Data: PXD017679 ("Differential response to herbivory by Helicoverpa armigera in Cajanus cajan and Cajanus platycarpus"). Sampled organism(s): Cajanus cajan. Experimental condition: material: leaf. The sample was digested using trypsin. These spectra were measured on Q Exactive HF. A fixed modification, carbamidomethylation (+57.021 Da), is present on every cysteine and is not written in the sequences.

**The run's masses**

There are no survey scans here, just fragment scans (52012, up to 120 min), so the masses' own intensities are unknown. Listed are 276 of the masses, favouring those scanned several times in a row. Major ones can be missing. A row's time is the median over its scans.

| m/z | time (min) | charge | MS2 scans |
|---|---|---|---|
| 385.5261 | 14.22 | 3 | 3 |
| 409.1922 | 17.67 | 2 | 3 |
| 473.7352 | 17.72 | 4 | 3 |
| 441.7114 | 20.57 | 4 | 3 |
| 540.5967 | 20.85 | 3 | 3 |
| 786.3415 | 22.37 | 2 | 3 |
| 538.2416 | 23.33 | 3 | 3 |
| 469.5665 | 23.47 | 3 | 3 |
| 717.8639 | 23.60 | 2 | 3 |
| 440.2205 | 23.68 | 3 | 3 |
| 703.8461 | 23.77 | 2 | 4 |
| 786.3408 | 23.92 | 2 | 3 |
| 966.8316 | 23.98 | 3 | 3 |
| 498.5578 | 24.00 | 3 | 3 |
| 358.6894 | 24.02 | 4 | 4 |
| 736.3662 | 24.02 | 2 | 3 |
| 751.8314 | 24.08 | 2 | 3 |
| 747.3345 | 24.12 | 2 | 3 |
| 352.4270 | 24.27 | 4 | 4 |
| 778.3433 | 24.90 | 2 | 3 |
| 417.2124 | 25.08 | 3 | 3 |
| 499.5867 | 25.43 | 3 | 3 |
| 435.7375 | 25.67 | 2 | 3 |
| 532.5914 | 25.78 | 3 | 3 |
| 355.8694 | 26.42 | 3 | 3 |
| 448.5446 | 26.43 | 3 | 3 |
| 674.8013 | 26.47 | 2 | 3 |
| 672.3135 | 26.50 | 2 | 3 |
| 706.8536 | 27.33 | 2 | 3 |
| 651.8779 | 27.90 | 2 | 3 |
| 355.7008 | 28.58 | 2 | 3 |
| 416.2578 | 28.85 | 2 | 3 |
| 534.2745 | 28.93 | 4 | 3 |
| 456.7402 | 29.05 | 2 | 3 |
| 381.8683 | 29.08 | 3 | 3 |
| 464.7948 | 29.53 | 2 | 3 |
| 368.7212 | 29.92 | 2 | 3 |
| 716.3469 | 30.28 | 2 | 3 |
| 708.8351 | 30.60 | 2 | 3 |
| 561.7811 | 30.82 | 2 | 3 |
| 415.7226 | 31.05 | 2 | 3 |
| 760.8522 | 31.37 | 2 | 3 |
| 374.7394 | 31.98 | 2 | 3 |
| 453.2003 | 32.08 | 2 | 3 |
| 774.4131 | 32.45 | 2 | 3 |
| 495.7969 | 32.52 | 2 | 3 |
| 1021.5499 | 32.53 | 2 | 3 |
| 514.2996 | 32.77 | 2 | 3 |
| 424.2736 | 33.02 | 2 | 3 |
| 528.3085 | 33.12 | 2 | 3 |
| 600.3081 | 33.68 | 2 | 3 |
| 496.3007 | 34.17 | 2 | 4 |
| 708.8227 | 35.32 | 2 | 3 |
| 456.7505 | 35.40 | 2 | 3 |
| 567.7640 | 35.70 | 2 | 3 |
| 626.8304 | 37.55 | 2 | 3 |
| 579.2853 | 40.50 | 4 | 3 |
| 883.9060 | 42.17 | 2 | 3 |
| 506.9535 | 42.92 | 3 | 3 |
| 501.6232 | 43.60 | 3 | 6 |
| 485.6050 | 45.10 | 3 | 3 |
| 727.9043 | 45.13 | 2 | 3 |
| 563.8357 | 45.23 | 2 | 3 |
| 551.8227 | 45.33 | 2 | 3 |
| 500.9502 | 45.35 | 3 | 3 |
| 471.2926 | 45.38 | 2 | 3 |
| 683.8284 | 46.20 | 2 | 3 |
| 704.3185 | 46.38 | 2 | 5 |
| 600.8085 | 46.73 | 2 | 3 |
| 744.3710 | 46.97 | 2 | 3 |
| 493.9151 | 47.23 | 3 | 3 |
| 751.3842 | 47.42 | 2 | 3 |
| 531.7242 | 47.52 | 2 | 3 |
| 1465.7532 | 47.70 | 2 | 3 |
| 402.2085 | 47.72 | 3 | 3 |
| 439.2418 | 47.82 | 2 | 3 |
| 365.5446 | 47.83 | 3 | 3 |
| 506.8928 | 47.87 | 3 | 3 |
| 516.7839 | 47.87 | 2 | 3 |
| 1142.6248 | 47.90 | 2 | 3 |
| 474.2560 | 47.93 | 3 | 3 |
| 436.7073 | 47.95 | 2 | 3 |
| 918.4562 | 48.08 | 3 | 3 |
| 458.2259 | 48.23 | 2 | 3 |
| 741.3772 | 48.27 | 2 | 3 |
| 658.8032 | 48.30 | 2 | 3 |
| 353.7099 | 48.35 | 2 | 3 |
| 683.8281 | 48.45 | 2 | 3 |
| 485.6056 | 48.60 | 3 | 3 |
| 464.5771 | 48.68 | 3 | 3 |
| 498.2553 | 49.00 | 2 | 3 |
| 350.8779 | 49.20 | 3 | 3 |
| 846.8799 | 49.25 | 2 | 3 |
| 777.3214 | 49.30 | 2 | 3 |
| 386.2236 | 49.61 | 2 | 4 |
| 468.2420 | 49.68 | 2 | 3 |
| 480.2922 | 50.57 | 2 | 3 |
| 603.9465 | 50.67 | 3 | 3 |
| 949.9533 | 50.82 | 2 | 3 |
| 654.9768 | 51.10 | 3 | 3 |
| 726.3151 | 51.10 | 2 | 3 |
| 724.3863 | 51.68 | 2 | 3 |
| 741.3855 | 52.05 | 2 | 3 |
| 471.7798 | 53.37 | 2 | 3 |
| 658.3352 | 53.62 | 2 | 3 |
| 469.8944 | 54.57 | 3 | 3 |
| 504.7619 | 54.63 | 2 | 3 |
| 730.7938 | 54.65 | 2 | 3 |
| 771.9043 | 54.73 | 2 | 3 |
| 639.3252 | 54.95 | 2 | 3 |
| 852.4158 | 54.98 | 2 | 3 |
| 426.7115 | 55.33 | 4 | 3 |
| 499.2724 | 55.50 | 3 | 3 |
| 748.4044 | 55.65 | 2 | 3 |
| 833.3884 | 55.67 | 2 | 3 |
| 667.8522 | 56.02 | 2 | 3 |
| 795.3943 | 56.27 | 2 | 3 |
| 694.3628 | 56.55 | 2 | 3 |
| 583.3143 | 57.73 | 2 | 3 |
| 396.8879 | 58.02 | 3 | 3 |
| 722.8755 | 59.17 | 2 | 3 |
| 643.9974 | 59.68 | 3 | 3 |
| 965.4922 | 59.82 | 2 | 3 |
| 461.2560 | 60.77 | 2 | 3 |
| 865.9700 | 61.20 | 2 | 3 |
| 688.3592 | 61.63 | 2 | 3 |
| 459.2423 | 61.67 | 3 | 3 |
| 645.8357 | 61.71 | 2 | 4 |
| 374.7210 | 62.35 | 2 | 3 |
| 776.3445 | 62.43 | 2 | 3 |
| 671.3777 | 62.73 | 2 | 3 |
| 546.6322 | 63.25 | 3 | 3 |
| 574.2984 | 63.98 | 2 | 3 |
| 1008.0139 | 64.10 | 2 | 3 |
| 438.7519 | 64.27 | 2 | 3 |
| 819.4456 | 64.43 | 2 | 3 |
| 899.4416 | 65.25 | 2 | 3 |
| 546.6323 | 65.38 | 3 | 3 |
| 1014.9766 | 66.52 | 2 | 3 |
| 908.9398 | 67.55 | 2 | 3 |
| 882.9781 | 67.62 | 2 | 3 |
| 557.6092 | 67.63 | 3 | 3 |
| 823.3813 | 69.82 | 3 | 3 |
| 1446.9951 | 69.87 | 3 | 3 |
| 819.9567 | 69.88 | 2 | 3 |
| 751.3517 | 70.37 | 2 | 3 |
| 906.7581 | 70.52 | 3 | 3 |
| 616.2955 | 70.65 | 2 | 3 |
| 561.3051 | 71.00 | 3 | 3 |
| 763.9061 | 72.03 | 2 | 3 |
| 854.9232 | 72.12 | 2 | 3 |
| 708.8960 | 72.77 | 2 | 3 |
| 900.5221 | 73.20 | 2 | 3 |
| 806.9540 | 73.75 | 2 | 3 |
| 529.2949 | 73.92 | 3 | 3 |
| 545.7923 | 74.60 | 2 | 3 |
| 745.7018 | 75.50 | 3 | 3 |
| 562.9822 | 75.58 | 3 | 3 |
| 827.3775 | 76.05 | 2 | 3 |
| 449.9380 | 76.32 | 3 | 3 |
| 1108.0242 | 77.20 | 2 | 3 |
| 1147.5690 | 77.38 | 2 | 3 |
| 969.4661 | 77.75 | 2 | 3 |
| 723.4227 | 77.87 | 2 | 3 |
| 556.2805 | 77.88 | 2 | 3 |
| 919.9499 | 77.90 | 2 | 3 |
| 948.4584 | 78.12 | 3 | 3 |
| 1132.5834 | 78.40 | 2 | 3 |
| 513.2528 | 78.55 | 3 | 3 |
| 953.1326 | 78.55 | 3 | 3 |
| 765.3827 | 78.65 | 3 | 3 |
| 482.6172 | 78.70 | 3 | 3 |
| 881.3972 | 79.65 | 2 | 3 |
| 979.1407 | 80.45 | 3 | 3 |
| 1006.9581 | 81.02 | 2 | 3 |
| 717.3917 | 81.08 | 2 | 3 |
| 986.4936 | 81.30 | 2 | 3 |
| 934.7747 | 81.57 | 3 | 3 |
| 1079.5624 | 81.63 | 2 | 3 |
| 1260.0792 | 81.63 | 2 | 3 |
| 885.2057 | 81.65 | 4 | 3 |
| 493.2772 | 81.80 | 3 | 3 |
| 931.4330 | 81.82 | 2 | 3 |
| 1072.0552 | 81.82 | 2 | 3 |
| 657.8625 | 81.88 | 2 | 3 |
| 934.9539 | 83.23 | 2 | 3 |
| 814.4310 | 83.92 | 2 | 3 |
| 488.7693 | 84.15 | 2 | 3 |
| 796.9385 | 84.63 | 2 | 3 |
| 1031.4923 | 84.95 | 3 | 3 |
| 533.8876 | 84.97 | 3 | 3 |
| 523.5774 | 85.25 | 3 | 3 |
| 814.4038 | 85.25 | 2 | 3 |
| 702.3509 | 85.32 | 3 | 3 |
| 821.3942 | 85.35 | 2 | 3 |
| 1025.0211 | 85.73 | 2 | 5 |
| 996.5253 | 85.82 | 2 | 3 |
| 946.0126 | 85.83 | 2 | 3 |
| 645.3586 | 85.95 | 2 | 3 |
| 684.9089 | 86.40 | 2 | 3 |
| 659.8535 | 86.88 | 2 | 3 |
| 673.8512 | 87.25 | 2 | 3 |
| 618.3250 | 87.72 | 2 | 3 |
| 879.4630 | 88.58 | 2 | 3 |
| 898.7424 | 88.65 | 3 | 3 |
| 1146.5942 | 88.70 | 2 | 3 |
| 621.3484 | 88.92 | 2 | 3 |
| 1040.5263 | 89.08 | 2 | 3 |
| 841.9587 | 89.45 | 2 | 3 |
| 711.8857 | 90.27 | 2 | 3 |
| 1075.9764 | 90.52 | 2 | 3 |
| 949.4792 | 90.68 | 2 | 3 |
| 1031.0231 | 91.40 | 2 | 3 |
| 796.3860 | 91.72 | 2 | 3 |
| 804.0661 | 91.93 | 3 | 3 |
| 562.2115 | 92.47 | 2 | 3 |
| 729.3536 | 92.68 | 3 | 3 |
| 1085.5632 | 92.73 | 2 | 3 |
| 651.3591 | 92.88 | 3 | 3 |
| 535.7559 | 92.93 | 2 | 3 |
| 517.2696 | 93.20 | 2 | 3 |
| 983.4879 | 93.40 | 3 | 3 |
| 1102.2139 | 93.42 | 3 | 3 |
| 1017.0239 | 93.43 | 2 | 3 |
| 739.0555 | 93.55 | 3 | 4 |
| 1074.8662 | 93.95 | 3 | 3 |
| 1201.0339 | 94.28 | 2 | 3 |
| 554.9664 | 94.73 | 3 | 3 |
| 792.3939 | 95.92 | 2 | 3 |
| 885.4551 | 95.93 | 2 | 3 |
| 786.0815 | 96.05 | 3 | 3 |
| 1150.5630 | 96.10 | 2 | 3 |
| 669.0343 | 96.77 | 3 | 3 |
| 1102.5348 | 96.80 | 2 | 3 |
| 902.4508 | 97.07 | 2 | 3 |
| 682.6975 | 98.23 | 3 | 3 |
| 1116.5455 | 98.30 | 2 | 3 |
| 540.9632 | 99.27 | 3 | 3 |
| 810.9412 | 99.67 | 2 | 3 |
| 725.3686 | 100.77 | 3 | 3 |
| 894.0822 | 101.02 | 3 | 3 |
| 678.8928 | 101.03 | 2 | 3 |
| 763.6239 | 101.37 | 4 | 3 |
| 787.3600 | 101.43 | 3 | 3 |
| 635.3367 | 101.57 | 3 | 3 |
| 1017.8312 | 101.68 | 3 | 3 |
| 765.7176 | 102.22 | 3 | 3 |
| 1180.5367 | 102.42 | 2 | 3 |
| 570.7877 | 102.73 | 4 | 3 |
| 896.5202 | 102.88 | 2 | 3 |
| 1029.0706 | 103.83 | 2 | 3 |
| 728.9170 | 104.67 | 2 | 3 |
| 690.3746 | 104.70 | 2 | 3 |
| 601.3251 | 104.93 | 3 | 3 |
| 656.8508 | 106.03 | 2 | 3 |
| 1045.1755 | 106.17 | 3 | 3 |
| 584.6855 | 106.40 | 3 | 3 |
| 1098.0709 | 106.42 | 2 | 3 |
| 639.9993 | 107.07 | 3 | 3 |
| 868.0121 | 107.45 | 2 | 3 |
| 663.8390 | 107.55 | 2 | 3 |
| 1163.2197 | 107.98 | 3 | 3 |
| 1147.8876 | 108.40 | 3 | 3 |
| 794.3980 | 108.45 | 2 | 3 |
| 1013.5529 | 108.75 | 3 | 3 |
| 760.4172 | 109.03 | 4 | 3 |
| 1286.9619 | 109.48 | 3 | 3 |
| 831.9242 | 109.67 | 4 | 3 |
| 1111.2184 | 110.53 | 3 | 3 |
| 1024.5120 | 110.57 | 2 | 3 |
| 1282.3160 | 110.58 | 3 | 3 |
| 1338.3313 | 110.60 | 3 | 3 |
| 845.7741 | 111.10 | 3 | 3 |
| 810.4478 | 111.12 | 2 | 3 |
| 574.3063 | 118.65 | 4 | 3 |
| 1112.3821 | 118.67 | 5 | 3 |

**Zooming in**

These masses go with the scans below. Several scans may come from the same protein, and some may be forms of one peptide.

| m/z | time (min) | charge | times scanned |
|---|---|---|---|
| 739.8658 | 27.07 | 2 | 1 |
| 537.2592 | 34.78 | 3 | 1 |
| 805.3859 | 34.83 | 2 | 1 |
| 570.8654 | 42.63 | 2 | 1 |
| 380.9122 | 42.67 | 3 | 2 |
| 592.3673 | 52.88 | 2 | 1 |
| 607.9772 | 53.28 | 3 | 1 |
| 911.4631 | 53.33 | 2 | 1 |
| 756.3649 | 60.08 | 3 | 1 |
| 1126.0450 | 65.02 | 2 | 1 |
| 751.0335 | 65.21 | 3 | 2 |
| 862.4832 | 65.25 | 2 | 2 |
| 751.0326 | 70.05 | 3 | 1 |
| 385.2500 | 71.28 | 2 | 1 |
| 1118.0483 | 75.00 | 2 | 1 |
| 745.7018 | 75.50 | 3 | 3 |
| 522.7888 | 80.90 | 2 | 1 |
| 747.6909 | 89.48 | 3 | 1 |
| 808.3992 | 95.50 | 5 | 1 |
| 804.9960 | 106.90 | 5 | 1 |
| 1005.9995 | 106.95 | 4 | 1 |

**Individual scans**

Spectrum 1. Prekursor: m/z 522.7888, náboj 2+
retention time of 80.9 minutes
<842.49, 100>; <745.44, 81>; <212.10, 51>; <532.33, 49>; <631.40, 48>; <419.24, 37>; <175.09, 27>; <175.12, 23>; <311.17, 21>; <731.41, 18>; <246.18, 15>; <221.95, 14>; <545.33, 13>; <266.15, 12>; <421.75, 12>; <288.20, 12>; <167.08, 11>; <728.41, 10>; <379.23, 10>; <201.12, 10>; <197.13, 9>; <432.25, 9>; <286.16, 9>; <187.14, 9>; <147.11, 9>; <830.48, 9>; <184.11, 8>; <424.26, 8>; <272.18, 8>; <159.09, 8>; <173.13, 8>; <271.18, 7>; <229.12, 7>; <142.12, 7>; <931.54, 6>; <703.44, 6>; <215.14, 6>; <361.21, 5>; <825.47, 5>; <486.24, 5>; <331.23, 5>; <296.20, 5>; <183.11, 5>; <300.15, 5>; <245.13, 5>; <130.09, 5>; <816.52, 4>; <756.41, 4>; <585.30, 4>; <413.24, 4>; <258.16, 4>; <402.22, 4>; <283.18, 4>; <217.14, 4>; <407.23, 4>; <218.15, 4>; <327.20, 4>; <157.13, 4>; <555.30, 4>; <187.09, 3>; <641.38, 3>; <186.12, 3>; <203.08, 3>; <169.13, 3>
Candidates:
#1 AMPNVLMLR [firm, 99%]
Peak assignments: {"175.09": "a2", "175.12": "y1", "184.11": "int. PN-28", "203.08": "b2", "212.10": "int. PN", "217.14": "int. LM-28", "245.13": "int. LM", "271.18": "y2-17", "288.20": "y2", "311.17": "int. PNV", "327.20": "int. NVL", "402.22": "y3-17", "413.24": "y7-17^2+", "419.24": "y3", "421.75": "y7^2+", "424.26": "int. PNVL", "532.33": "y4", "555.30": "int. PNVLM", "631.40": "y5", "728.41": "y6-17", "745.44": "y6", "825.47": "y7-17", "842.49": "y7"}

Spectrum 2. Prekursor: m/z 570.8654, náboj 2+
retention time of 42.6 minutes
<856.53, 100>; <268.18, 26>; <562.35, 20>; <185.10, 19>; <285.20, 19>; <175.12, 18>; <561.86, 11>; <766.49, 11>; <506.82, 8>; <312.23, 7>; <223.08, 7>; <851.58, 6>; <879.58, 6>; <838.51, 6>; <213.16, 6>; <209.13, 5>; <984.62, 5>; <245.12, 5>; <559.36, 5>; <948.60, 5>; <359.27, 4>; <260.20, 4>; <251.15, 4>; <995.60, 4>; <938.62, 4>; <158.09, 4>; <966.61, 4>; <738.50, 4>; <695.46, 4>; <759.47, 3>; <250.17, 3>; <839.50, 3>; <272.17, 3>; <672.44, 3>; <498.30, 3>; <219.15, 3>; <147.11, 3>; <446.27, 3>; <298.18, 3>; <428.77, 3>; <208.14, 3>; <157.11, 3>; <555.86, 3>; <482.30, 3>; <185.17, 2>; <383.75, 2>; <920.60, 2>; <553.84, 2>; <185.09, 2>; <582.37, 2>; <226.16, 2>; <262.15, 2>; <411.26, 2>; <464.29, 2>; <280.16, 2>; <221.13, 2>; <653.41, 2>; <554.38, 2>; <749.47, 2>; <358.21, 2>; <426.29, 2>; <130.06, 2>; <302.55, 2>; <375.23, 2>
Candidates:
#1 KRPSILALSR [firm, 99%]
Peak assignments: {"157.11": "y1-18", "158.09": "y1-17", "175.12": "y1", "185.09": "int. PS", "245.12": "y2-17", "262.15": "y2", "268.18": "b2-17", "280.16": "int. PSI-18", "285.20": "b2", "298.18": "int. PSI", "358.21": "y3-17", "375.23": "y3", "383.75": "b7^2+", "411.26": "int. PSIL", "428.77": "y8^2+", "446.27": "y4", "482.30": "int. PSILA", "498.30": "y9-17^2+", "506.82": "y9^2+", "554.38": "a5", "559.36": "y5", "561.86": "precursor-18^2+", "562.35": "precursor-17^2+", "582.37": "b5", "672.44": "y6", "695.46": "b6", "738.50": "a7", "749.47": "b7-17", "759.47": "y7", "766.49": "b7", "838.51": "y8-18", "839.50": "y8-17", "851.58": "a8", "856.53": "y8", "879.58": "b8", "938.62": "a9", "948.60": "b9-18", "966.61": "b9", "995.60": "y9-17"}

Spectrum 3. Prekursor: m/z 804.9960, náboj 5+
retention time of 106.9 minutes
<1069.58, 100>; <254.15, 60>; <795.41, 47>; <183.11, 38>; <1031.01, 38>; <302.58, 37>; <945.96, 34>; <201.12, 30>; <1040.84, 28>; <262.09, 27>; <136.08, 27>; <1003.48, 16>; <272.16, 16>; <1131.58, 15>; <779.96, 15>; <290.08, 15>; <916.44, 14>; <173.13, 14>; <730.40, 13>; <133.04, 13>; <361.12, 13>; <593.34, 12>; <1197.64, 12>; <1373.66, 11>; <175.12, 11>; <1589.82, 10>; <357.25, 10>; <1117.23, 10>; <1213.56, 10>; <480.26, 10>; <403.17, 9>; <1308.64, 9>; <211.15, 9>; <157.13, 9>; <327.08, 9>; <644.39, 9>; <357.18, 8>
Candidates:
#1 ISALCEAGVIYVMTHDSIGLGEDGPTHQPIEHLASFR [good, 90%]
Peak assignments: {"133.04": "imm C(cam)", "136.08": "imm Y", "173.13": "a2", "175.12": "y1", "183.11": "b2-18", "201.12": "b2", "211.15": "int. PI", "254.15": "b3-18", "262.09": "int. CE-28", "272.16": "b3", "290.08": "int. CE", "357.18": "int. EAGV", "361.12": "int. CEA", "403.17": "int. LCE", "480.26": "y4", "593.34": "y5", "730.40": "y6", "795.41": "y14^2+", "945.96": "y17^2+", "1031.01": "y19^2+", "1040.84": "y28^3+", "1069.58": "y9", "1197.64": "y10", "1589.82": "y14"}

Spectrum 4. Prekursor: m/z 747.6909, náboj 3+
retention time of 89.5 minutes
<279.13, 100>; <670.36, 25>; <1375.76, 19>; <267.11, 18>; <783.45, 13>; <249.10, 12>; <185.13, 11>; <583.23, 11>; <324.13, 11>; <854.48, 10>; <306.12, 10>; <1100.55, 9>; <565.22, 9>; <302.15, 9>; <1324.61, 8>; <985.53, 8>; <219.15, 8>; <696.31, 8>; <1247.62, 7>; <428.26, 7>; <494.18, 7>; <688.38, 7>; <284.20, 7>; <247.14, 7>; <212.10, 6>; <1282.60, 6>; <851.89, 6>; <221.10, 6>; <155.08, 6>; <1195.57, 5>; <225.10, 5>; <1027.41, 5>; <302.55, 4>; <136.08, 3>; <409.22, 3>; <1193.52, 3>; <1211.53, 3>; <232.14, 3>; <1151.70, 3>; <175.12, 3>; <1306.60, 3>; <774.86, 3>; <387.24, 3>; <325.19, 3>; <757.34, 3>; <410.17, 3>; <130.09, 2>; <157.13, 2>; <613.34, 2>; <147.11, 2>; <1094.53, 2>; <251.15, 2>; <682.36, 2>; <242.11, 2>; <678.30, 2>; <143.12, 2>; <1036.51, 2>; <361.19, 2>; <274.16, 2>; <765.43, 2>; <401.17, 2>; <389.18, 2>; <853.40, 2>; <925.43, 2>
Candidates:
#1 EHGMGAICNGIALHSPGFIPY [firm, 99%]
Peak assignments: {"136.08": "imm Y", "155.08": "int. PG", "157.13": "int. AI-28", "185.13": "int. AI", "225.10": "int. HS", "242.11": "int. SPG", "249.10": "b2-18", "251.15": "int. LH", "267.11": "b2", "279.13": "y2", "302.15": "int. PGF", "306.12": "b3-18", "324.13": "b3", "389.18": "int. SPGF", "409.22": "int. ALHS", "494.18": "b5-18", "565.22": "b6-18", "583.23": "b6", "678.30": "b7-18", "696.31": "b7", "774.86": "b15^2+", "851.89": "b17^2+", "925.43": "b18^2+", "1027.41": "b10", "1193.52": "b12-18", "1211.53": "b12", "1306.60": "b13-18", "1324.61": "b13"}

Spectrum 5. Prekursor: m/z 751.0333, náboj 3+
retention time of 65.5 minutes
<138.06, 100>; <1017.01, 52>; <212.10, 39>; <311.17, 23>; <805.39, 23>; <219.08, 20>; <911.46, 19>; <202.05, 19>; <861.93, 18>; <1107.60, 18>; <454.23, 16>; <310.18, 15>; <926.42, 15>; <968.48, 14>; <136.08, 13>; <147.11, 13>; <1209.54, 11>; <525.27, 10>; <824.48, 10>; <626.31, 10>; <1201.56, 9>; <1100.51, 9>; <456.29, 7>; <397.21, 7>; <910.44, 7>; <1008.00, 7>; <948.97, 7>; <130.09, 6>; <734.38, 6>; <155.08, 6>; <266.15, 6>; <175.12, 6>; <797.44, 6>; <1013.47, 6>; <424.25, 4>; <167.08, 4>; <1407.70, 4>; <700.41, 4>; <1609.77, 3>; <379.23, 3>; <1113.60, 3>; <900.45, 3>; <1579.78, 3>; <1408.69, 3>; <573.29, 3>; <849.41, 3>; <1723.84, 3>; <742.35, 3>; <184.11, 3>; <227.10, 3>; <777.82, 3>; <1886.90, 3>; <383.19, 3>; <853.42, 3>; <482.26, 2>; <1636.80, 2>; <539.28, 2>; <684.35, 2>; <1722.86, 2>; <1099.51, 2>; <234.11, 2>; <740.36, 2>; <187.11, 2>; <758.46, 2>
Candidates:
#1 AM[+15.9949]PNVLMLRPADGNETAGSYK [firm, 99%]
Peak assignments: {"130.09": "y1-17", "136.08": "imm Y", "147.11": "y1", "155.08": "b2-64", "184.11": "int. PN-28", "212.10": "int. PN", "219.08": "b2", "310.18": "y2", "311.17": "int. PNV", "397.21": "y3", "424.25": "int. PNVL", "454.23": "y4", "525.27": "y5", "626.31": "y6", "740.36": "b14-17^2+", "805.39": "y15^2+", "853.42": "y16-17^2+", "861.93": "y16^2+", "911.46": "y17^2+", "926.42": "y9", "968.48": "y18^2+", "1008.00": "y19-18^2+", "1017.01": "y19^2+", "1209.54": "y12", "1609.77": "y15", "1722.86": "y16"}

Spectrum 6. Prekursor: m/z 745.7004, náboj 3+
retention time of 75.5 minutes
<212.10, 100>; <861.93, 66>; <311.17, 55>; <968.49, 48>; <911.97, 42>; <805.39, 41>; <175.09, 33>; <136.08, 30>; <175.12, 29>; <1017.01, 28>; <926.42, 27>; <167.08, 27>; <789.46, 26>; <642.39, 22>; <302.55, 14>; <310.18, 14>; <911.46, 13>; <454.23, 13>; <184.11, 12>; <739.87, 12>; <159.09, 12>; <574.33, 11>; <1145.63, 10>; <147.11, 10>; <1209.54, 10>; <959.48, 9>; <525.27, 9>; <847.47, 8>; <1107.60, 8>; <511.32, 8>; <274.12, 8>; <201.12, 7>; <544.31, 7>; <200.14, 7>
Relative to scan 5, the neutral mass is about 16.00 Da lighter. Recurring here: scan 5's y4, y5, y9, y12, y16^2+, y17^2+, y18^2+ and y19^2+.
Candidates:
#1 AMPNVLMLRPADGNETAGSYK [firm, 99%]
Peak assignments: {"136.08": "imm Y", "147.11": "y1", "175.09": "a2", "184.11": "int. PN-28", "212.10": "int. PN", "310.18": "y2", "311.17": "int. PNV", "454.23": "y4", "525.27": "y5", "739.87": "y14^2+", "805.39": "b15^2+", "861.93": "y16^2+", "911.46": "y17^2+", "926.42": "y9", "959.48": "y18-18^2+", "968.49": "y18^2+", "1017.01": "y19^2+", "1209.54": "y12"}

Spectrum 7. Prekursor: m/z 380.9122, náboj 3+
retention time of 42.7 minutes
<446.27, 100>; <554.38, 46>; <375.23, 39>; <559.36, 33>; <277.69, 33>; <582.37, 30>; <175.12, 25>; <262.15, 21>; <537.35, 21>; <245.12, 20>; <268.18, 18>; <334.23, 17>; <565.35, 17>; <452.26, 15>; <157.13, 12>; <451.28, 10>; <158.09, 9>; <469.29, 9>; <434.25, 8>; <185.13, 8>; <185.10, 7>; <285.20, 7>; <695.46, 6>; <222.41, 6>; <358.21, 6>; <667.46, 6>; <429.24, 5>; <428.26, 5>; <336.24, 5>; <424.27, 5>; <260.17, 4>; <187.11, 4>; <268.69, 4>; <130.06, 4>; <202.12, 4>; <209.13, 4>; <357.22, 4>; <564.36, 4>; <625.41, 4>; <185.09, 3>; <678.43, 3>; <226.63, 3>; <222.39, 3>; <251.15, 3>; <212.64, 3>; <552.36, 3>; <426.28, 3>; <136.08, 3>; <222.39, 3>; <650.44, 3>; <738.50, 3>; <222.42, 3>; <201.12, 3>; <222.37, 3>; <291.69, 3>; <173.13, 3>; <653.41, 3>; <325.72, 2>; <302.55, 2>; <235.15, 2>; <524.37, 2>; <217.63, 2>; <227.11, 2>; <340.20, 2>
Same neutral mass as scan 2, at another charge and at about the same time. Recurring here: scan 2's b2, b5, b6, y1, y2, y3, y4 and y5.
Candidates:
#1 KRPSILALSR [firm, 99%]
Peak assignments: {"157.13": "int. LA-28", "158.09": "y1-17", "173.13": "int. SI-28", "175.12": "y1", "185.09": "int. PS", "185.13": "int. LA", "201.12": "int. SI", "226.63": "b4-17^2+", "235.15": "b4^2+", "245.12": "y2-17", "262.15": "y2", "268.18": "b2-17", "285.20": "b2", "291.69": "b5^2+", "357.22": "y3-18", "358.21": "y3-17", "375.23": "y3", "428.26": "y4-18", "429.24": "y4-17", "446.27": "y4", "451.28": "b4-18", "452.26": "b4-17", "469.29": "b4", "554.38": "a5", "559.36": "y5", "564.36": "b5-18", "565.35": "b5-17", "582.37": "b5", "667.46": "a6", "678.43": "b6-17", "695.46": "b6"}

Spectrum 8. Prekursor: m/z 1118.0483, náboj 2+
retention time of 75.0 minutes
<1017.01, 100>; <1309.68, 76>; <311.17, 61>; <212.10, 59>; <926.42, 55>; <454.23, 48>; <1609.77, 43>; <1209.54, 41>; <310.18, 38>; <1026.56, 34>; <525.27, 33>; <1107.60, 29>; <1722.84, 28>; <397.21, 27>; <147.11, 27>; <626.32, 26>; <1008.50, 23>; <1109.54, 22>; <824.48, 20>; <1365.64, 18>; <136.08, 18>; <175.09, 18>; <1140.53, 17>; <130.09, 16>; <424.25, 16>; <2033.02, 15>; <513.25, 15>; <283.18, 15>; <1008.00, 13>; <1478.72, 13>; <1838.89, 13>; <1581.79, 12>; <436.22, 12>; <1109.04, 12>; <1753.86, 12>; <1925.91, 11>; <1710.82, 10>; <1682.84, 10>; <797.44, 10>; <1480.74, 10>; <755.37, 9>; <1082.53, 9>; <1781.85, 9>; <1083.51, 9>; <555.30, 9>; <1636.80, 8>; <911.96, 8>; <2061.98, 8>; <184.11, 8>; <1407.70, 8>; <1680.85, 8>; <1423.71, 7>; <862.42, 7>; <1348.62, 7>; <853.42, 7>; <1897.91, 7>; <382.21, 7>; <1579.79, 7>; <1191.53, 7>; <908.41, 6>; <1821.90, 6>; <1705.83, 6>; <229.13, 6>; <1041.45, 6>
Same neutral mass as scan 6, in a different charge state. Recurring here: that scan's y1, y2, y4, y5, y9, y12 and y19^2+.
Candidates:
#1 AMPNVLMLRPADGNETAGSYK [firm, 99%]
Peak assignments: {"130.09": "y1-17", "136.08": "imm Y", "147.11": "y1", "175.09": "a2", "184.11": "int. PN-28", "212.10": "int. PN", "310.18": "y2", "311.17": "int. PNV", "397.21": "y3", "424.25": "int. PNVL", "436.22": "y4-18", "454.23": "y4", "513.25": "b5", "525.27": "y5", "555.30": "int. PNVLM", "626.32": "y6", "908.41": "y9-18", "926.42": "y9", "1008.00": "y19-18^2+", "1008.50": "y19-17^2+", "1017.01": "y19^2+", "1026.56": "b9", "1041.45": "y10", "1082.53": "y20^2+", "1109.04": "precursor-18^2+", "1109.54": "precursor-17^2+", "1191.53": "y12-18", "1209.54": "y12", "1309.68": "b12", "1348.62": "y13-17", "1365.64": "y13", "1478.72": "y14", "1480.74": "b14", "1581.79": "a15", "1609.77": "b15", "1682.84": "a16", "1705.83": "y16-17", "1710.82": "b16", "1722.84": "y16", "1753.86": "a17", "1781.85": "b17", "1821.90": "y17", "1838.89": "b18", "1897.91": "a19", "1925.91": "b19", "2033.02": "y19"}

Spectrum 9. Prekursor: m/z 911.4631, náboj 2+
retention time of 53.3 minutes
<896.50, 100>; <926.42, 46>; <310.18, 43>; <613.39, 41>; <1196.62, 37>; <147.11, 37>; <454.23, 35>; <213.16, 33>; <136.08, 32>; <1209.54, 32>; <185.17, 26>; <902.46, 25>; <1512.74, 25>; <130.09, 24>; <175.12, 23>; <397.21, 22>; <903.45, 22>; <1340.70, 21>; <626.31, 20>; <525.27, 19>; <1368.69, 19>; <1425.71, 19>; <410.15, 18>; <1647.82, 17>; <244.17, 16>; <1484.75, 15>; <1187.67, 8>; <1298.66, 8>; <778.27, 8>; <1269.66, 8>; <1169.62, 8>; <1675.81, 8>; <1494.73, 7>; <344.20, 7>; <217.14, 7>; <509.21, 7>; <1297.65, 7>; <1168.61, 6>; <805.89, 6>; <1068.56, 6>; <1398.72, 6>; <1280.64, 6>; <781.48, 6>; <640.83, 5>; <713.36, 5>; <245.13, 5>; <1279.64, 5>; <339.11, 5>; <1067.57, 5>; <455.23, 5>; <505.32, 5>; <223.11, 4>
Against scan 6, this peptide measures about 413.17 Da lighter. Shared peaks include that scan's y1, y2, y4, y5, y9 and y12.
Candidates:
#1 VLMLRPADGNETAGSYK [firm, 99%]
Peak assignments: {"130.09": "y1-17", "136.08": "imm Y", "147.11": "y1", "185.17": "a2", "213.16": "b2", "217.14": "int. LM-28", "245.13": "int. LM", "310.18": "y2", "344.20": "b3", "397.21": "y3", "454.23": "y4", "525.27": "y5", "613.39": "b5", "626.31": "y6", "713.36": "b14^2+", "781.48": "b7", "896.50": "b8", "902.46": "precursor-18^2+", "926.42": "y9", "1067.57": "b10", "1168.61": "a11", "1169.62": "a11 M+1", "1196.62": "b11", "1209.54": "y12", "1269.66": "a12", "1279.64": "b12-18", "1280.64": "b12-17", "1297.65": "b12", "1298.66": "b12 M+1", "1340.70": "a13", "1368.69": "b13", "1425.71": "b14", "1484.75": "a15", "1494.73": "b15-18", "1512.74": "b15", "1647.82": "a16", "1675.81": "b16"}

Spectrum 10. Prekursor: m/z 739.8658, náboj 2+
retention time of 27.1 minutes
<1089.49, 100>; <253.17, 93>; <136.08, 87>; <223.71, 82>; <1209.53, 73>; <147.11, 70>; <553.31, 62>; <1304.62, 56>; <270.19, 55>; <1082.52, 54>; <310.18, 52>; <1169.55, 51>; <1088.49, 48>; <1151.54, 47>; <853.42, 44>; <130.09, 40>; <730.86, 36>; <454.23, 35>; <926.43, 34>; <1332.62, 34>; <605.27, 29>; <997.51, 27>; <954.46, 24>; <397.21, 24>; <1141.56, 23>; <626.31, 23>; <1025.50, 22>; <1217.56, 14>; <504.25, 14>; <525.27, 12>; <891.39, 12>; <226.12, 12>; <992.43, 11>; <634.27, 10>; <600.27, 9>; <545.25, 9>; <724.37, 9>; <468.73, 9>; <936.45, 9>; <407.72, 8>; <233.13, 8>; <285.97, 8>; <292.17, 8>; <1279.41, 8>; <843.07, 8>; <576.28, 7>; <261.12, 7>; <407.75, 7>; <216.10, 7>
Compared with scan 9, the neutral mass is about 343.19 Da lighter. Shared peaks include scan 9's y1, y2, y3, y4, y5, y6, y9 and y12. Shifted by that mass: that scan's b5 to 270.19 (b2 here), b8 to 553.31 (b5 here), b10 to 724.37 (b7 here), b11 to 853.42 (b8 here), b12 to 954.46 (b9 here).
Candidates:
#1 LRPADGNETAGSYK [firm, 99%]
Peak assignments: {"130.09": "y1-17", "136.08": "imm Y", "147.11": "y1", "216.10": "int. AGS", "253.17": "b2-17", "270.19": "b2", "292.17": "y2-18", "310.18": "y2", "397.21": "y3", "454.23": "y4", "468.73": "b9-18^2+", "504.25": "b10-18^2+", "525.27": "y5", "553.31": "b5", "576.28": "b12-18^2+", "605.27": "y12^2+", "626.31": "y6", "724.37": "b7", "730.86": "precursor-18^2+", "853.42": "b8", "926.43": "y9", "936.45": "b9-18", "954.46": "b9", "997.51": "a10", "1025.50": "b10", "1082.52": "b11", "1141.56": "a12", "1151.54": "b12-18", "1169.55": "b12", "1209.53": "y12", "1304.62": "a13", "1332.62": "b13"}

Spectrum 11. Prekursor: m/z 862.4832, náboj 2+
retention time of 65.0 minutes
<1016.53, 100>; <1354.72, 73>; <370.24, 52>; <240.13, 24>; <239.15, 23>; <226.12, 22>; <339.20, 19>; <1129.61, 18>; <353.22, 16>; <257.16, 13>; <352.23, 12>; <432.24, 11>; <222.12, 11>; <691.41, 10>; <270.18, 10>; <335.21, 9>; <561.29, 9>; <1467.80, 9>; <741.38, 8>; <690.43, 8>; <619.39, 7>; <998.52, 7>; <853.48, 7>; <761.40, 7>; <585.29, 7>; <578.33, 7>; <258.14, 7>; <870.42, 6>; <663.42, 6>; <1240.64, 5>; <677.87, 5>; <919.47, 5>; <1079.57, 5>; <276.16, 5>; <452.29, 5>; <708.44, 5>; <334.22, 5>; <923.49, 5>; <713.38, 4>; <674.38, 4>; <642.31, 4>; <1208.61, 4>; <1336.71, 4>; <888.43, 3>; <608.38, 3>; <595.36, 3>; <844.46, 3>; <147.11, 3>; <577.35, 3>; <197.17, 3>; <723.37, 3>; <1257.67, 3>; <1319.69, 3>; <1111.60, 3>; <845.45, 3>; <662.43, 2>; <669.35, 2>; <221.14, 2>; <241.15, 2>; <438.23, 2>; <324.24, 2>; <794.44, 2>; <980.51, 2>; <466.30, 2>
Candidates:
#1 QKLPQLPGTSIEGVEK [firm, 99%]
Peak assignments: {"147.11": "y1", "226.12": "int. PQ", "239.15": "b2-18", "240.13": "b2-17", "257.16": "b2", "258.14": "y2-18", "276.16": "y2", "339.20": "int. LPQ", "352.23": "b3-18", "353.22": "b3-17", "370.24": "b3", "432.24": "y4", "452.29": "int. LPQL", "561.29": "y5", "577.35": "b5-18", "578.33": "b5-17", "585.29": "int. PGTSIE", "595.36": "b5", "669.35": "y13-17^2+", "674.38": "y6", "677.87": "y13^2+", "690.43": "b6-18", "691.41": "b6-17", "708.44": "b6", "761.40": "y7", "853.48": "precursor-18^2+", "919.47": "y9", "998.52": "y10-18", "1016.53": "y10", "1111.60": "y11-18", "1129.61": "y11", "1240.64": "y12-17", "1257.67": "y12", "1336.71": "y13-18", "1354.72": "y13", "1467.80": "y14"}

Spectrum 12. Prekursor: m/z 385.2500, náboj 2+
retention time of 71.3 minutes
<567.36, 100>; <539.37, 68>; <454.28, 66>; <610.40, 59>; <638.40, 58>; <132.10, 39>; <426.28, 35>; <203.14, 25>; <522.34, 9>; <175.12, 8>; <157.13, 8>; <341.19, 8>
Candidates:
#1 RPSILAL [firm, 98%]
Peak assignments: {"132.10": "y1", "203.14": "y2", "341.19": "b3", "426.28": "a4", "454.28": "b4", "539.37": "a5", "567.36": "b5", "610.40": "a6", "638.40": "b6"}

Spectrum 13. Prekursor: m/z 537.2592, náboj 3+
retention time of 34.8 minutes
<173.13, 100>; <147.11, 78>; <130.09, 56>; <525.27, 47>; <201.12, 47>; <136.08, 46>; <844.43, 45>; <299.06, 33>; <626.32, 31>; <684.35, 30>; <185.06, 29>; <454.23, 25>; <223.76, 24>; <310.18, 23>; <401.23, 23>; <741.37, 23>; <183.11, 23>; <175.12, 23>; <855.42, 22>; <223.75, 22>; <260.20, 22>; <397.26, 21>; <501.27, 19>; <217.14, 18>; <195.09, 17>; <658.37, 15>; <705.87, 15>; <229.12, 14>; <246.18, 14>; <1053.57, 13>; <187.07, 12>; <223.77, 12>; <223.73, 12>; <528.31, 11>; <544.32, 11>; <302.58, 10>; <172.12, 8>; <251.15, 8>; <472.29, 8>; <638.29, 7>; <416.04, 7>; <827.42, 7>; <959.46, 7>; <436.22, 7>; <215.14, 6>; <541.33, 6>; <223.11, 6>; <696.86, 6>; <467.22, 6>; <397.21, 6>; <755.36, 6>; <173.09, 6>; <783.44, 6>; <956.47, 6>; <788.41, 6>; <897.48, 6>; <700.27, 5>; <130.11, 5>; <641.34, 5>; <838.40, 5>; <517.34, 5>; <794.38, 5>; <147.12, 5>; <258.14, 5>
Against scan 10, the neutral mass is about 131.04 Da heavier. Recurring here: that scan's y1, y2, y3, y4, y5 and y6. Moved by the same mass: scan 10's b2 to 401.23 (b3 here), b5 to 684.35 (b6 here), b7 to 855.42 (b8 here).
Candidates:
#1 MLRPADGNETAGSYK [firm, 99%]
Peak assignments: {"130.09": "y1-17", "136.08": "imm Y", "147.11": "y1", "173.09": "int. TA", "187.07": "int. AD", "217.14": "a2", "310.18": "y2", "397.21": "y3", "401.23": "b3", "436.22": "y4-18", "454.23": "y4", "525.27": "y5", "626.32": "y6", "684.35": "b6", "741.37": "b7", "755.36": "y7", "827.42": "a8", "838.40": "b8-17", "855.42": "b8"}

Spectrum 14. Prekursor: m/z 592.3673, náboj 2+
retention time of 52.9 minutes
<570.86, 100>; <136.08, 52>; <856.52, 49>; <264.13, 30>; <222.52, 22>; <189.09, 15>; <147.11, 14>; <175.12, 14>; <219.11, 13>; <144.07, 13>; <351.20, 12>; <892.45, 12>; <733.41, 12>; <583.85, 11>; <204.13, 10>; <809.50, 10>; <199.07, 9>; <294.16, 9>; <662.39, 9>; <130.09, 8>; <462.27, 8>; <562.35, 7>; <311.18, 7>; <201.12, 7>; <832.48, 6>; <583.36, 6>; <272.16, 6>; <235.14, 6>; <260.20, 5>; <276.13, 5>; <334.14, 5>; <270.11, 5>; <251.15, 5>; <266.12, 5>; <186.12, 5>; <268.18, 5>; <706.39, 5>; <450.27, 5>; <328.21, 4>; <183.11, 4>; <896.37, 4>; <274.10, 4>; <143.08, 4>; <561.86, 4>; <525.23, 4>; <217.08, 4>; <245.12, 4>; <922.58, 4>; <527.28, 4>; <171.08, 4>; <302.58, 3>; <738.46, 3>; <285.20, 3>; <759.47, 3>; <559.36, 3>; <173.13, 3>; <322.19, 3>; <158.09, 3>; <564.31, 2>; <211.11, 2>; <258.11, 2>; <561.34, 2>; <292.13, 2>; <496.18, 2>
Against scan 2, the neutral mass is about 43.00 Da heavier. Shared peaks include that scan's y1, y5, y7 and y8. Shifted by that mass: that scan's b2 to 328.21, b6 to 738.46, b7 to 809.50, b8 to 922.58.
Candidates:
#1 K[+43.0058]RPSILALSR [good, 90%]
Peak assignments: {"158.09": "y1-17", "175.12": "y1", "245.12": "y2-17", "311.18": "b2-17", "328.21": "b2", "559.36": "y5", "583.36": "precursor-18^2+", "583.85": "precursor-17^2+", "738.46": "b6", "759.47": "y7", "809.50": "b7", "856.52": "y8", "922.58": "b8"}

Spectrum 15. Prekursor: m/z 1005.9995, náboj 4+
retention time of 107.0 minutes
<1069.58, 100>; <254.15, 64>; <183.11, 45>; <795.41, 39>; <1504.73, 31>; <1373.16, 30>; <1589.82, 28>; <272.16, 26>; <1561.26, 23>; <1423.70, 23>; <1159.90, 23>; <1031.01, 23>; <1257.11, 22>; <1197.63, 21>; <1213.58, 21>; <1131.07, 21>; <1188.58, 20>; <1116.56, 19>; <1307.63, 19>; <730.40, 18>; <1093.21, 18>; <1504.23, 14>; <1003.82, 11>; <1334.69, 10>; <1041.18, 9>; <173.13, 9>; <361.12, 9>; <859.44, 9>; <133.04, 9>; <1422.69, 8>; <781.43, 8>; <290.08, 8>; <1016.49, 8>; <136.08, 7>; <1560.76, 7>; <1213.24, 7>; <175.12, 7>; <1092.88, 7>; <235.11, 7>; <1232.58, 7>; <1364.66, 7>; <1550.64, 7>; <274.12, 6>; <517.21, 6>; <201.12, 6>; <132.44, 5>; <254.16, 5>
Same neutral mass as scan 3, at another charge and at about the same time. Shared peaks include scan 3's b3, y1, y6, y9, y10, y14, y14^2+ and y19^2+.
Candidates:
#1 ISALCEAGVIYVMTHDSIGLGEDGPTHQPIEHLASFR [firm, 99%]
Peak assignments: {"133.04": "imm C(cam)", "136.08": "imm Y", "173.13": "a2", "175.12": "y1", "183.11": "b2-18", "201.12": "b2", "235.11": "int. SF", "254.15": "b3-18", "272.16": "b3", "274.12": "int. LC", "290.08": "int. CE", "361.12": "int. CEA", "730.40": "y6", "795.41": "y14^2+", "859.44": "y7", "1031.01": "y19^2+", "1069.58": "y9", "1092.88": "y30^3+", "1093.21": "y30^3+ M+1", "1116.56": "y31^3+", "1131.07": "y21^2+", "1188.58": "y22^2+", "1197.63": "y10", "1257.11": "y23^2+", "1307.63": "y24^2+", "1334.69": "y11", "1364.66": "y25-17^2+", "1373.16": "y25^2+", "1422.69": "y26^2+", "1504.23": "y27^2+", "1504.73": "y27^2+ M+1", "1560.76": "y28^2+", "1561.26": "y28^2+ M+1", "1589.82": "y14"}

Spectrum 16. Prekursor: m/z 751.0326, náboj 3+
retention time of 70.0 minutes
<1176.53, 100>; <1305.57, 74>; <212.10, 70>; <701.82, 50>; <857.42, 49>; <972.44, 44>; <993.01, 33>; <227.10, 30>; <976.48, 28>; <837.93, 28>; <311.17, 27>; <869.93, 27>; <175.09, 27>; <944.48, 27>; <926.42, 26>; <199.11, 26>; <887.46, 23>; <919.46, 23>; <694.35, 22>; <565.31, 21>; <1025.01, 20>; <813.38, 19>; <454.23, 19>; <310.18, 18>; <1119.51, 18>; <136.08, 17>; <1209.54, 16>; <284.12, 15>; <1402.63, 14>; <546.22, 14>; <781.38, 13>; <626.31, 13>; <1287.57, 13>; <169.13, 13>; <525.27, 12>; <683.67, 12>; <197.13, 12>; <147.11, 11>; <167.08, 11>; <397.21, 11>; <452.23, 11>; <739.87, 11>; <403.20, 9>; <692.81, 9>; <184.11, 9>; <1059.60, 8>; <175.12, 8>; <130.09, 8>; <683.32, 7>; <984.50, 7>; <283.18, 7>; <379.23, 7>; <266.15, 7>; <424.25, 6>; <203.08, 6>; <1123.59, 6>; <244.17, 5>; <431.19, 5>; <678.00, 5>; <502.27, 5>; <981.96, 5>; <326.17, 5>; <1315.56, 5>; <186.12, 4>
The same precursor as scan 5, but 5 min later. A modification may sit on another residue here, which would move the fragments between the two sites. The peaks in common include that scan's y1, y2, y3, y4, y5, y6, y9 and y12.
Candidates:
#1 AMPNVLM[+15.9949]LRPADGNETAGSYK [firm, 99%]
Peak assignments: {"130.09": "y1-17", "136.08": "imm Y", "147.11": "y1", "175.09": "a2", "199.11": "y3^2+", "203.08": "b2", "284.12": "int. PAD", "310.18": "y2", "311.17": "int. PNV", "397.21": "y3", "424.25": "int. PNVL", "454.23": "y4", "525.27": "y5", "626.31": "y6", "683.32": "y13^2+", "683.67": "y19^3+", "739.87": "y14^2+", "837.93": "y16-64^2+", "869.93": "y16^2+", "887.46": "y17-64^2+", "919.46": "y17^2+", "926.42": "y9", "944.48": "y18-64^2+", "976.48": "y18^2+", "993.01": "y19-64^2+", "1025.01": "y19^2+", "1209.54": "y12"}
Probable second peptide in the scan: VPEGFDYELYNR [z=2] - y1 175.12, b2 197.13, b3 326.17, y3 452.23, y4 565.31, y5 694.35, y6 857.42, y7 972.44, y8 1119.51, y9 1176.53, y10 1305.57, y11 1402.63

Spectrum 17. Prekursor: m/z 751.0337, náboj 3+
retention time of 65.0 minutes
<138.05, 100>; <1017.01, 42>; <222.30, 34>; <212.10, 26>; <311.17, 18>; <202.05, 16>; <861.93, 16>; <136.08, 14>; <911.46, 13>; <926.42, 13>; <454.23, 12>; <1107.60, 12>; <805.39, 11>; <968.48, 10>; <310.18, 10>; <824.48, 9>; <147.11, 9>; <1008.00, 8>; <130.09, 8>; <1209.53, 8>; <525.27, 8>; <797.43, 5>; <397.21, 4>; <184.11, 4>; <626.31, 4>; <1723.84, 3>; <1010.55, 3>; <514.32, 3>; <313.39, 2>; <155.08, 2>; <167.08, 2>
The same precursor as scan 5. Shared peaks include that scan's y6, y9, y12, y15^2+, y16^2+, y17^2+, y18^2+ and y19^2+.
Candidates:
#1 AM[+15.9949]PNVLMLRPADGNETAGSYK [firm, 99%]
Peak assignments: {"130.09": "y1-17", "136.08": "imm Y", "147.11": "y1", "155.08": "b2-64", "184.11": "int. PN-28", "212.10": "int. PN", "310.18": "y2", "311.17": "int. PNV", "397.21": "y3", "454.23": "y4", "514.32": "int. LMLR", "525.27": "y5", "626.31": "y6", "805.39": "y15^2+", "861.93": "y16^2+", "911.46": "y17^2+", "926.42": "y9", "968.48": "y18^2+", "1008.00": "y19-18^2+", "1017.01": "y19^2+", "1209.53": "y12"}

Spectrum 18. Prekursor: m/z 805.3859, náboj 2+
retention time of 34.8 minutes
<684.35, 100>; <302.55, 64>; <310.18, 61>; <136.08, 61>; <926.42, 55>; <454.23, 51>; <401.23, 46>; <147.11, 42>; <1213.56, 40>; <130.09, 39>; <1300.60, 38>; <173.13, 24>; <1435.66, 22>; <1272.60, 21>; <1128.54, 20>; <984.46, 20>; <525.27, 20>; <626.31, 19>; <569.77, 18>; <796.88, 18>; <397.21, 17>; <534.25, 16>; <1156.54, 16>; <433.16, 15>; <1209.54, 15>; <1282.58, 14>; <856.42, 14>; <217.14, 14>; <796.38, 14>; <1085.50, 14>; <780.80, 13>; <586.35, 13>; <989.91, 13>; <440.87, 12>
The same neutral mass as scan 13, in a different charge state and at about the same time. Shared peaks include scan 13's b3, b6, y1, y2, y3, y4, y5 and y6.
Candidates:
#1 MLRPADGNETAGSYK [firm, 99%]
Peak assignments: {"130.09": "y1-17", "136.08": "imm Y", "147.11": "y1", "217.14": "a2", "310.18": "y2", "397.21": "y3", "401.23": "b3", "454.23": "y4", "525.27": "y5", "534.25": "b10-18^2+", "569.77": "b11-18^2+", "626.31": "y6", "684.35": "b6", "796.38": "precursor-18^2+", "796.88": "precursor-18^2+ M+1", "926.42": "y9", "984.46": "b9", "1085.50": "b10", "1128.54": "a11", "1156.54": "b11", "1209.54": "y12", "1213.56": "b12", "1272.60": "a13", "1282.58": "b13-18", "1300.60": "b13"}

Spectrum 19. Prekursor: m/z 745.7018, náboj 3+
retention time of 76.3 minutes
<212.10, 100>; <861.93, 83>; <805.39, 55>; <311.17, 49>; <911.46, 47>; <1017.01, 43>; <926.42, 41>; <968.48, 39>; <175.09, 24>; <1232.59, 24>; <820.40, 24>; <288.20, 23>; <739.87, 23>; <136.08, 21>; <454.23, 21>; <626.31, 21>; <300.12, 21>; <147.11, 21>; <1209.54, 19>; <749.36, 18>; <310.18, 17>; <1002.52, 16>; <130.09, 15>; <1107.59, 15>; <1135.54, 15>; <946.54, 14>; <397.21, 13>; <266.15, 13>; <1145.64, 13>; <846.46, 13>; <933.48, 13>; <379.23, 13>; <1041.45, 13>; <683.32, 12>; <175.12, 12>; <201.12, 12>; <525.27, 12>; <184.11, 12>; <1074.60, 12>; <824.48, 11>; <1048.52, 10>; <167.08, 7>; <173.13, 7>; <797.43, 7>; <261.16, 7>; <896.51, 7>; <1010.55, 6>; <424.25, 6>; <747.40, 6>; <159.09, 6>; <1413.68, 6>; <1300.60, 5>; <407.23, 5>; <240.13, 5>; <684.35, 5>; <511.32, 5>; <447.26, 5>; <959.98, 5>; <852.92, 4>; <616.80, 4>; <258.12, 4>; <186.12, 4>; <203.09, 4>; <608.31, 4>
Same neutral mass as scan 8, in a different charge state. Recurring here: that scan's y3, y4, y5, y6, y9, y10, y12 and y19^2+.
Candidates:
#1 AMPNVLMLRPADGNETAGSYK [firm, 99%]
Peak assignments: {"130.09": "y1-17", "136.08": "imm Y", "147.11": "y1", "175.09": "a2", "184.11": "int. PN-28", "203.09": "b2", "212.10": "int. PN", "310.18": "y2", "311.17": "int. PNV", "397.21": "y3", "424.25": "int. PNVL", "454.23": "y4", "525.27": "y5", "608.31": "y6-18", "626.31": "y6", "683.32": "y13^2+", "739.87": "y14^2+", "852.92": "y16-18^2+", "861.93": "y16^2+", "911.46": "y17^2+", "926.42": "y9", "959.98": "y18-17^2+", "968.48": "y18^2+", "1017.01": "y19^2+", "1041.45": "y10", "1209.54": "y12"}

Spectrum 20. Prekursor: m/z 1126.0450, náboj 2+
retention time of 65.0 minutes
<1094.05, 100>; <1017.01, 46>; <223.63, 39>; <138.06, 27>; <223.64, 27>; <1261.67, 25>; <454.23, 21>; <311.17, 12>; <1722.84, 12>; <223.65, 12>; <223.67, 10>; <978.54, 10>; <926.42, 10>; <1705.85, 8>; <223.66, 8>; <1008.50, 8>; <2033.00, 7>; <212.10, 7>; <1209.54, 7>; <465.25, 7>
The same neutral mass as scan 16, in a different charge state, but 5 min earlier. A modification may sit on another residue here, which would move the fragments between the two sites. Shared peaks include scan 16's y4, y9 and y12.
Candidates:
#1 AM[+15.9949]PNVLMLRPADGNETAGSYK [good, 90%]
Peak assignments: {"311.17": "int. PNV", "454.23": "y4", "465.25": "b5-64", "926.42": "y9", "1008.50": "y19-17^2+", "1017.01": "y19^2+", "1094.05": "precursor-64^2+", "1209.54": "y12", "1261.67": "b12-64", "1722.84": "y16", "2033.00": "y19"}

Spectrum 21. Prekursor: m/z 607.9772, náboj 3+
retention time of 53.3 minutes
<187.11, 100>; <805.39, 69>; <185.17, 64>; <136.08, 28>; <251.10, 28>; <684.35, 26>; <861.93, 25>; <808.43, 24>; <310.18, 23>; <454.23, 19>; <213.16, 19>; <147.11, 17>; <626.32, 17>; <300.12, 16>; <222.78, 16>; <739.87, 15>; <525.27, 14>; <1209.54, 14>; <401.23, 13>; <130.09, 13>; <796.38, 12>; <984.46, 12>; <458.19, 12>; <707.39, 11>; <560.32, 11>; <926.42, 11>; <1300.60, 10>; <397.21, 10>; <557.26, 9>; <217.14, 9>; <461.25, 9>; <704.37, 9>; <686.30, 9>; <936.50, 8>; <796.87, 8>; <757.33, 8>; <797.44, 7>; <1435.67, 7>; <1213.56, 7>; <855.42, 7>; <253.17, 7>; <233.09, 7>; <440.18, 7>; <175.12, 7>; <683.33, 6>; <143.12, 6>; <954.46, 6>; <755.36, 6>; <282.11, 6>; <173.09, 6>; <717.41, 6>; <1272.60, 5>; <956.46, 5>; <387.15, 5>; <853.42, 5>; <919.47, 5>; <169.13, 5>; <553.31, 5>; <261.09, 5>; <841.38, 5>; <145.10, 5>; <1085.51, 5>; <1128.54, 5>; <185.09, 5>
Same neutral mass as scan 9, in a different charge state and at about the same time. The peaks in common include scan 9's y1, y2, y3, y4, y5, y6, y9 and y12.
Candidates:
#1 VLMLRPADGNETAGSYK [firm, 99%]
Peak assignments: {"130.09": "y1-17", "136.08": "imm Y", "145.10": "int. TA-28", "147.11": "y1", "173.09": "int. TA", "185.17": "a2", "213.16": "b2", "251.10": "int. SY", "310.18": "y2", "397.21": "y3", "401.23": "int. MLR", "454.23": "y4", "525.27": "y5", "626.32": "y6", "683.33": "y13^2+", "739.87": "y14^2+", "755.36": "y7", "796.38": "y15-18^2+", "796.87": "y15-17^2+", "805.39": "y15^2+", "853.42": "y16-17^2+", "861.93": "y16^2+", "926.42": "y9", "936.50": "b9-17", "1209.54": "y12"}

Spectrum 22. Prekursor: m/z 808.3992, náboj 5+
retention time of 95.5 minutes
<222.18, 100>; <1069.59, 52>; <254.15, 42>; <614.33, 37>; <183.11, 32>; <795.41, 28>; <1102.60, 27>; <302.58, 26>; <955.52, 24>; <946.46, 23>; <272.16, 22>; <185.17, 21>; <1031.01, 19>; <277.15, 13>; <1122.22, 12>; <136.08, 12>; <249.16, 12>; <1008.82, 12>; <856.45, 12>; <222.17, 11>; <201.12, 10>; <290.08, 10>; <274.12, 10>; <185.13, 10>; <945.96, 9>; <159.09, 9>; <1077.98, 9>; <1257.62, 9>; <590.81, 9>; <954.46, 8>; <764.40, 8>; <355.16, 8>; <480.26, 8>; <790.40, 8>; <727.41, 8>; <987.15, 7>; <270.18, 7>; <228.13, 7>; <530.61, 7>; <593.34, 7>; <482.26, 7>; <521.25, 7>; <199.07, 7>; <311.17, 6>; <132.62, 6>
Candidates:
#1 ISALCEAGVIYVM[+15.9949]THDSIGLGEDGPTHQPIEHLASFR via the M+1 peak [tentative, 55%]
#2 something unlisted [tentative, 45%]
Peak assignments: {"136.08": "imm Y", "183.11": "b2-18", "201.12": "b2", "228.13": "int. AGV", "254.15": "b3-18", "270.18": "int. GVI", "272.16": "b3", "480.26": "y4", "530.61": "y14^3+", "590.81": "y10-17^2+", "593.34": "y5", "795.41": "y14^2+", "945.96": "y17^2+", "946.46": "y17^2+ M+1", "1031.01": "y19^2+", "1069.59": "y9"}

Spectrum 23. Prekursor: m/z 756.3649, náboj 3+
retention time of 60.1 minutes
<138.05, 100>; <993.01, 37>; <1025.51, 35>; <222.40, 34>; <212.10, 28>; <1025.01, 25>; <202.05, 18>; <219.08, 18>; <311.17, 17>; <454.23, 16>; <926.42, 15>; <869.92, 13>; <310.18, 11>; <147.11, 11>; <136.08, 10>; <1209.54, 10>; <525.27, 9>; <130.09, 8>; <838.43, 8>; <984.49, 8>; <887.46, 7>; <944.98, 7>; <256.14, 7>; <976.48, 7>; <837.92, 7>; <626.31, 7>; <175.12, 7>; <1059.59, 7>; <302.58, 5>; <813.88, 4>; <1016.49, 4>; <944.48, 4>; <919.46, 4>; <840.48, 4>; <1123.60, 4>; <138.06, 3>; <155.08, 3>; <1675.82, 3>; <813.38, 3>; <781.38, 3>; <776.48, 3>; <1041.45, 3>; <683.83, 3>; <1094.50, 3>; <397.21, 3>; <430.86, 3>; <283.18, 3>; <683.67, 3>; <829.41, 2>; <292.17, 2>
Against scan 17, the neutral mass is about 15.99 Da heavier. The peaks in common include that scan's y1, y2, y3, y4, y5, y6, y9 and y12. Moved by the same mass, divided by the ion's charge: that scan's y15^2+ to 813.38, y16^2+ to 869.92, y17^2+ to 919.46, y18^2+ to 976.48, y19^2+ to 1025.01.
Candidates:
#1 AM[+15.9949]PNVLM[+15.9949]LRPADGNETAGSYK [firm, 99%]
Peak assignments: {"130.09": "y1-17", "136.08": "imm Y", "147.11": "y1", "155.08": "b2-64", "219.08": "b2", "292.17": "y2-18", "310.18": "y2", "311.17": "int. PNV", "397.21": "y3", "454.23": "y4", "525.27": "y5", "626.31": "y6", "683.67": "y19^3+", "781.38": "y15-64^2+", "813.38": "y15^2+", "813.88": "y15^2+ M+1", "837.92": "y16-64^2+", "838.43": "y16-64^2+ M+1", "869.92": "y16^2+", "887.46": "y17-64^2+", "919.46": "y17^2+", "926.42": "y9", "944.48": "y18-64^2+", "944.98": "y18-64^2+ M+1", "976.48": "y18^2+", "993.01": "y19-64^2+", "1016.49": "y19-17^2+", "1025.01": "y19^2+", "1025.51": "y19^2+ M+1", "1041.45": "y10", "1209.54": "y12"}

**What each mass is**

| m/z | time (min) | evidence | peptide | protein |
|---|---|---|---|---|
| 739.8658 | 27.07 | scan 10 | LRPADGNETAGSYK | transketolase (A0A151RWZ7) |
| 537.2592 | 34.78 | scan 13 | MLRPADGNETAGSYK | transketolase (A0A151RWZ7) |
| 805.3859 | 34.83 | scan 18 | MLRPADGNETAGSYK | transketolase (A0A151RWZ7) |
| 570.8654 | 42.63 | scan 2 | KRPSILALSR | transketolase (A0A151RWZ7) |
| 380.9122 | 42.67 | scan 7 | KRPSILALSR | transketolase (A0A151RWZ7) |
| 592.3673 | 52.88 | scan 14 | K[+43.0058]RPSILALSR | transketolase (A0A151RWZ7) |
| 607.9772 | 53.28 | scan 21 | VLMLRPADGNETAGSYK | transketolase (A0A151RWZ7) |
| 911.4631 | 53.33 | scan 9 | VLMLRPADGNETAGSYK | transketolase (A0A151RWZ7) |
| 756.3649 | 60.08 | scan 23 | AM[+15.9949]PNVLM[+15.9949]LRPADGNETAGSYK | transketolase (A0A151RWZ7) |
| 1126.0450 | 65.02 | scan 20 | AM[+15.9949]PNVLMLRPADGNETAGSYK | transketolase (A0A151RWZ7) |
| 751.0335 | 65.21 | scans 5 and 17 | AM[+15.9949]PNVLMLRPADGNETAGSYK | transketolase (A0A151RWZ7) |
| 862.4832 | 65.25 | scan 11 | QKLPQLPGTSIEGVEK | transketolase (A0A151RWZ7) |
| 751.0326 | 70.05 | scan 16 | AMPNVLM[+15.9949]LRPADGNETAGSYK | transketolase (A0A151RWZ7) |
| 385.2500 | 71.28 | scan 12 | RPSILAL | transketolase (A0A151RWZ7) |
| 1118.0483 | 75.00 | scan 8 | AMPNVLMLRPADGNETAGSYK | transketolase (A0A151RWZ7) |
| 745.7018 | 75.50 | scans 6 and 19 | AMPNVLMLRPADGNETAGSYK | transketolase (A0A151RWZ7) |
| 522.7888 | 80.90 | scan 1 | AMPNVLMLR | transketolase (A0A151RWZ7) |
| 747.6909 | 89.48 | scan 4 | EHGMGAICNGIALHSPGFIPY | transketolase (A0A151RWZ7) |
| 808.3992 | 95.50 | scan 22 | ISALCEAGVIYVM[+15.9949]THDSIGLGEDGPTHQPIEHLASFR via the M+1 peak (uncertain) | transketolase (A0A151RWZ7), if the peptide is right |
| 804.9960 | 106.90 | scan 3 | ISALCEAGVIYVMTHDSIGLGEDGPTHQPIEHLASFR | transketolase (A0A151RWZ7) |
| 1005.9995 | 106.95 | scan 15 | ISALCEAGVIYVMTHDSIGLGEDGPTHQPIEHLASFR | transketolase (A0A151RWZ7) |

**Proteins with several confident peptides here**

- Scans 1, 2, 3, 4, 5, 6, 7, 8, 9, 10, 11, 12, 13, 14, 15, 16, 17, 18, 19, 20, 21 and 23: 10 peptides of transketolase (KK1_031309, A0A151RWZ7). These scans cover residues 492-512, 529-586 and 593-618 of its 745 residues. Scan 22 may belong here too.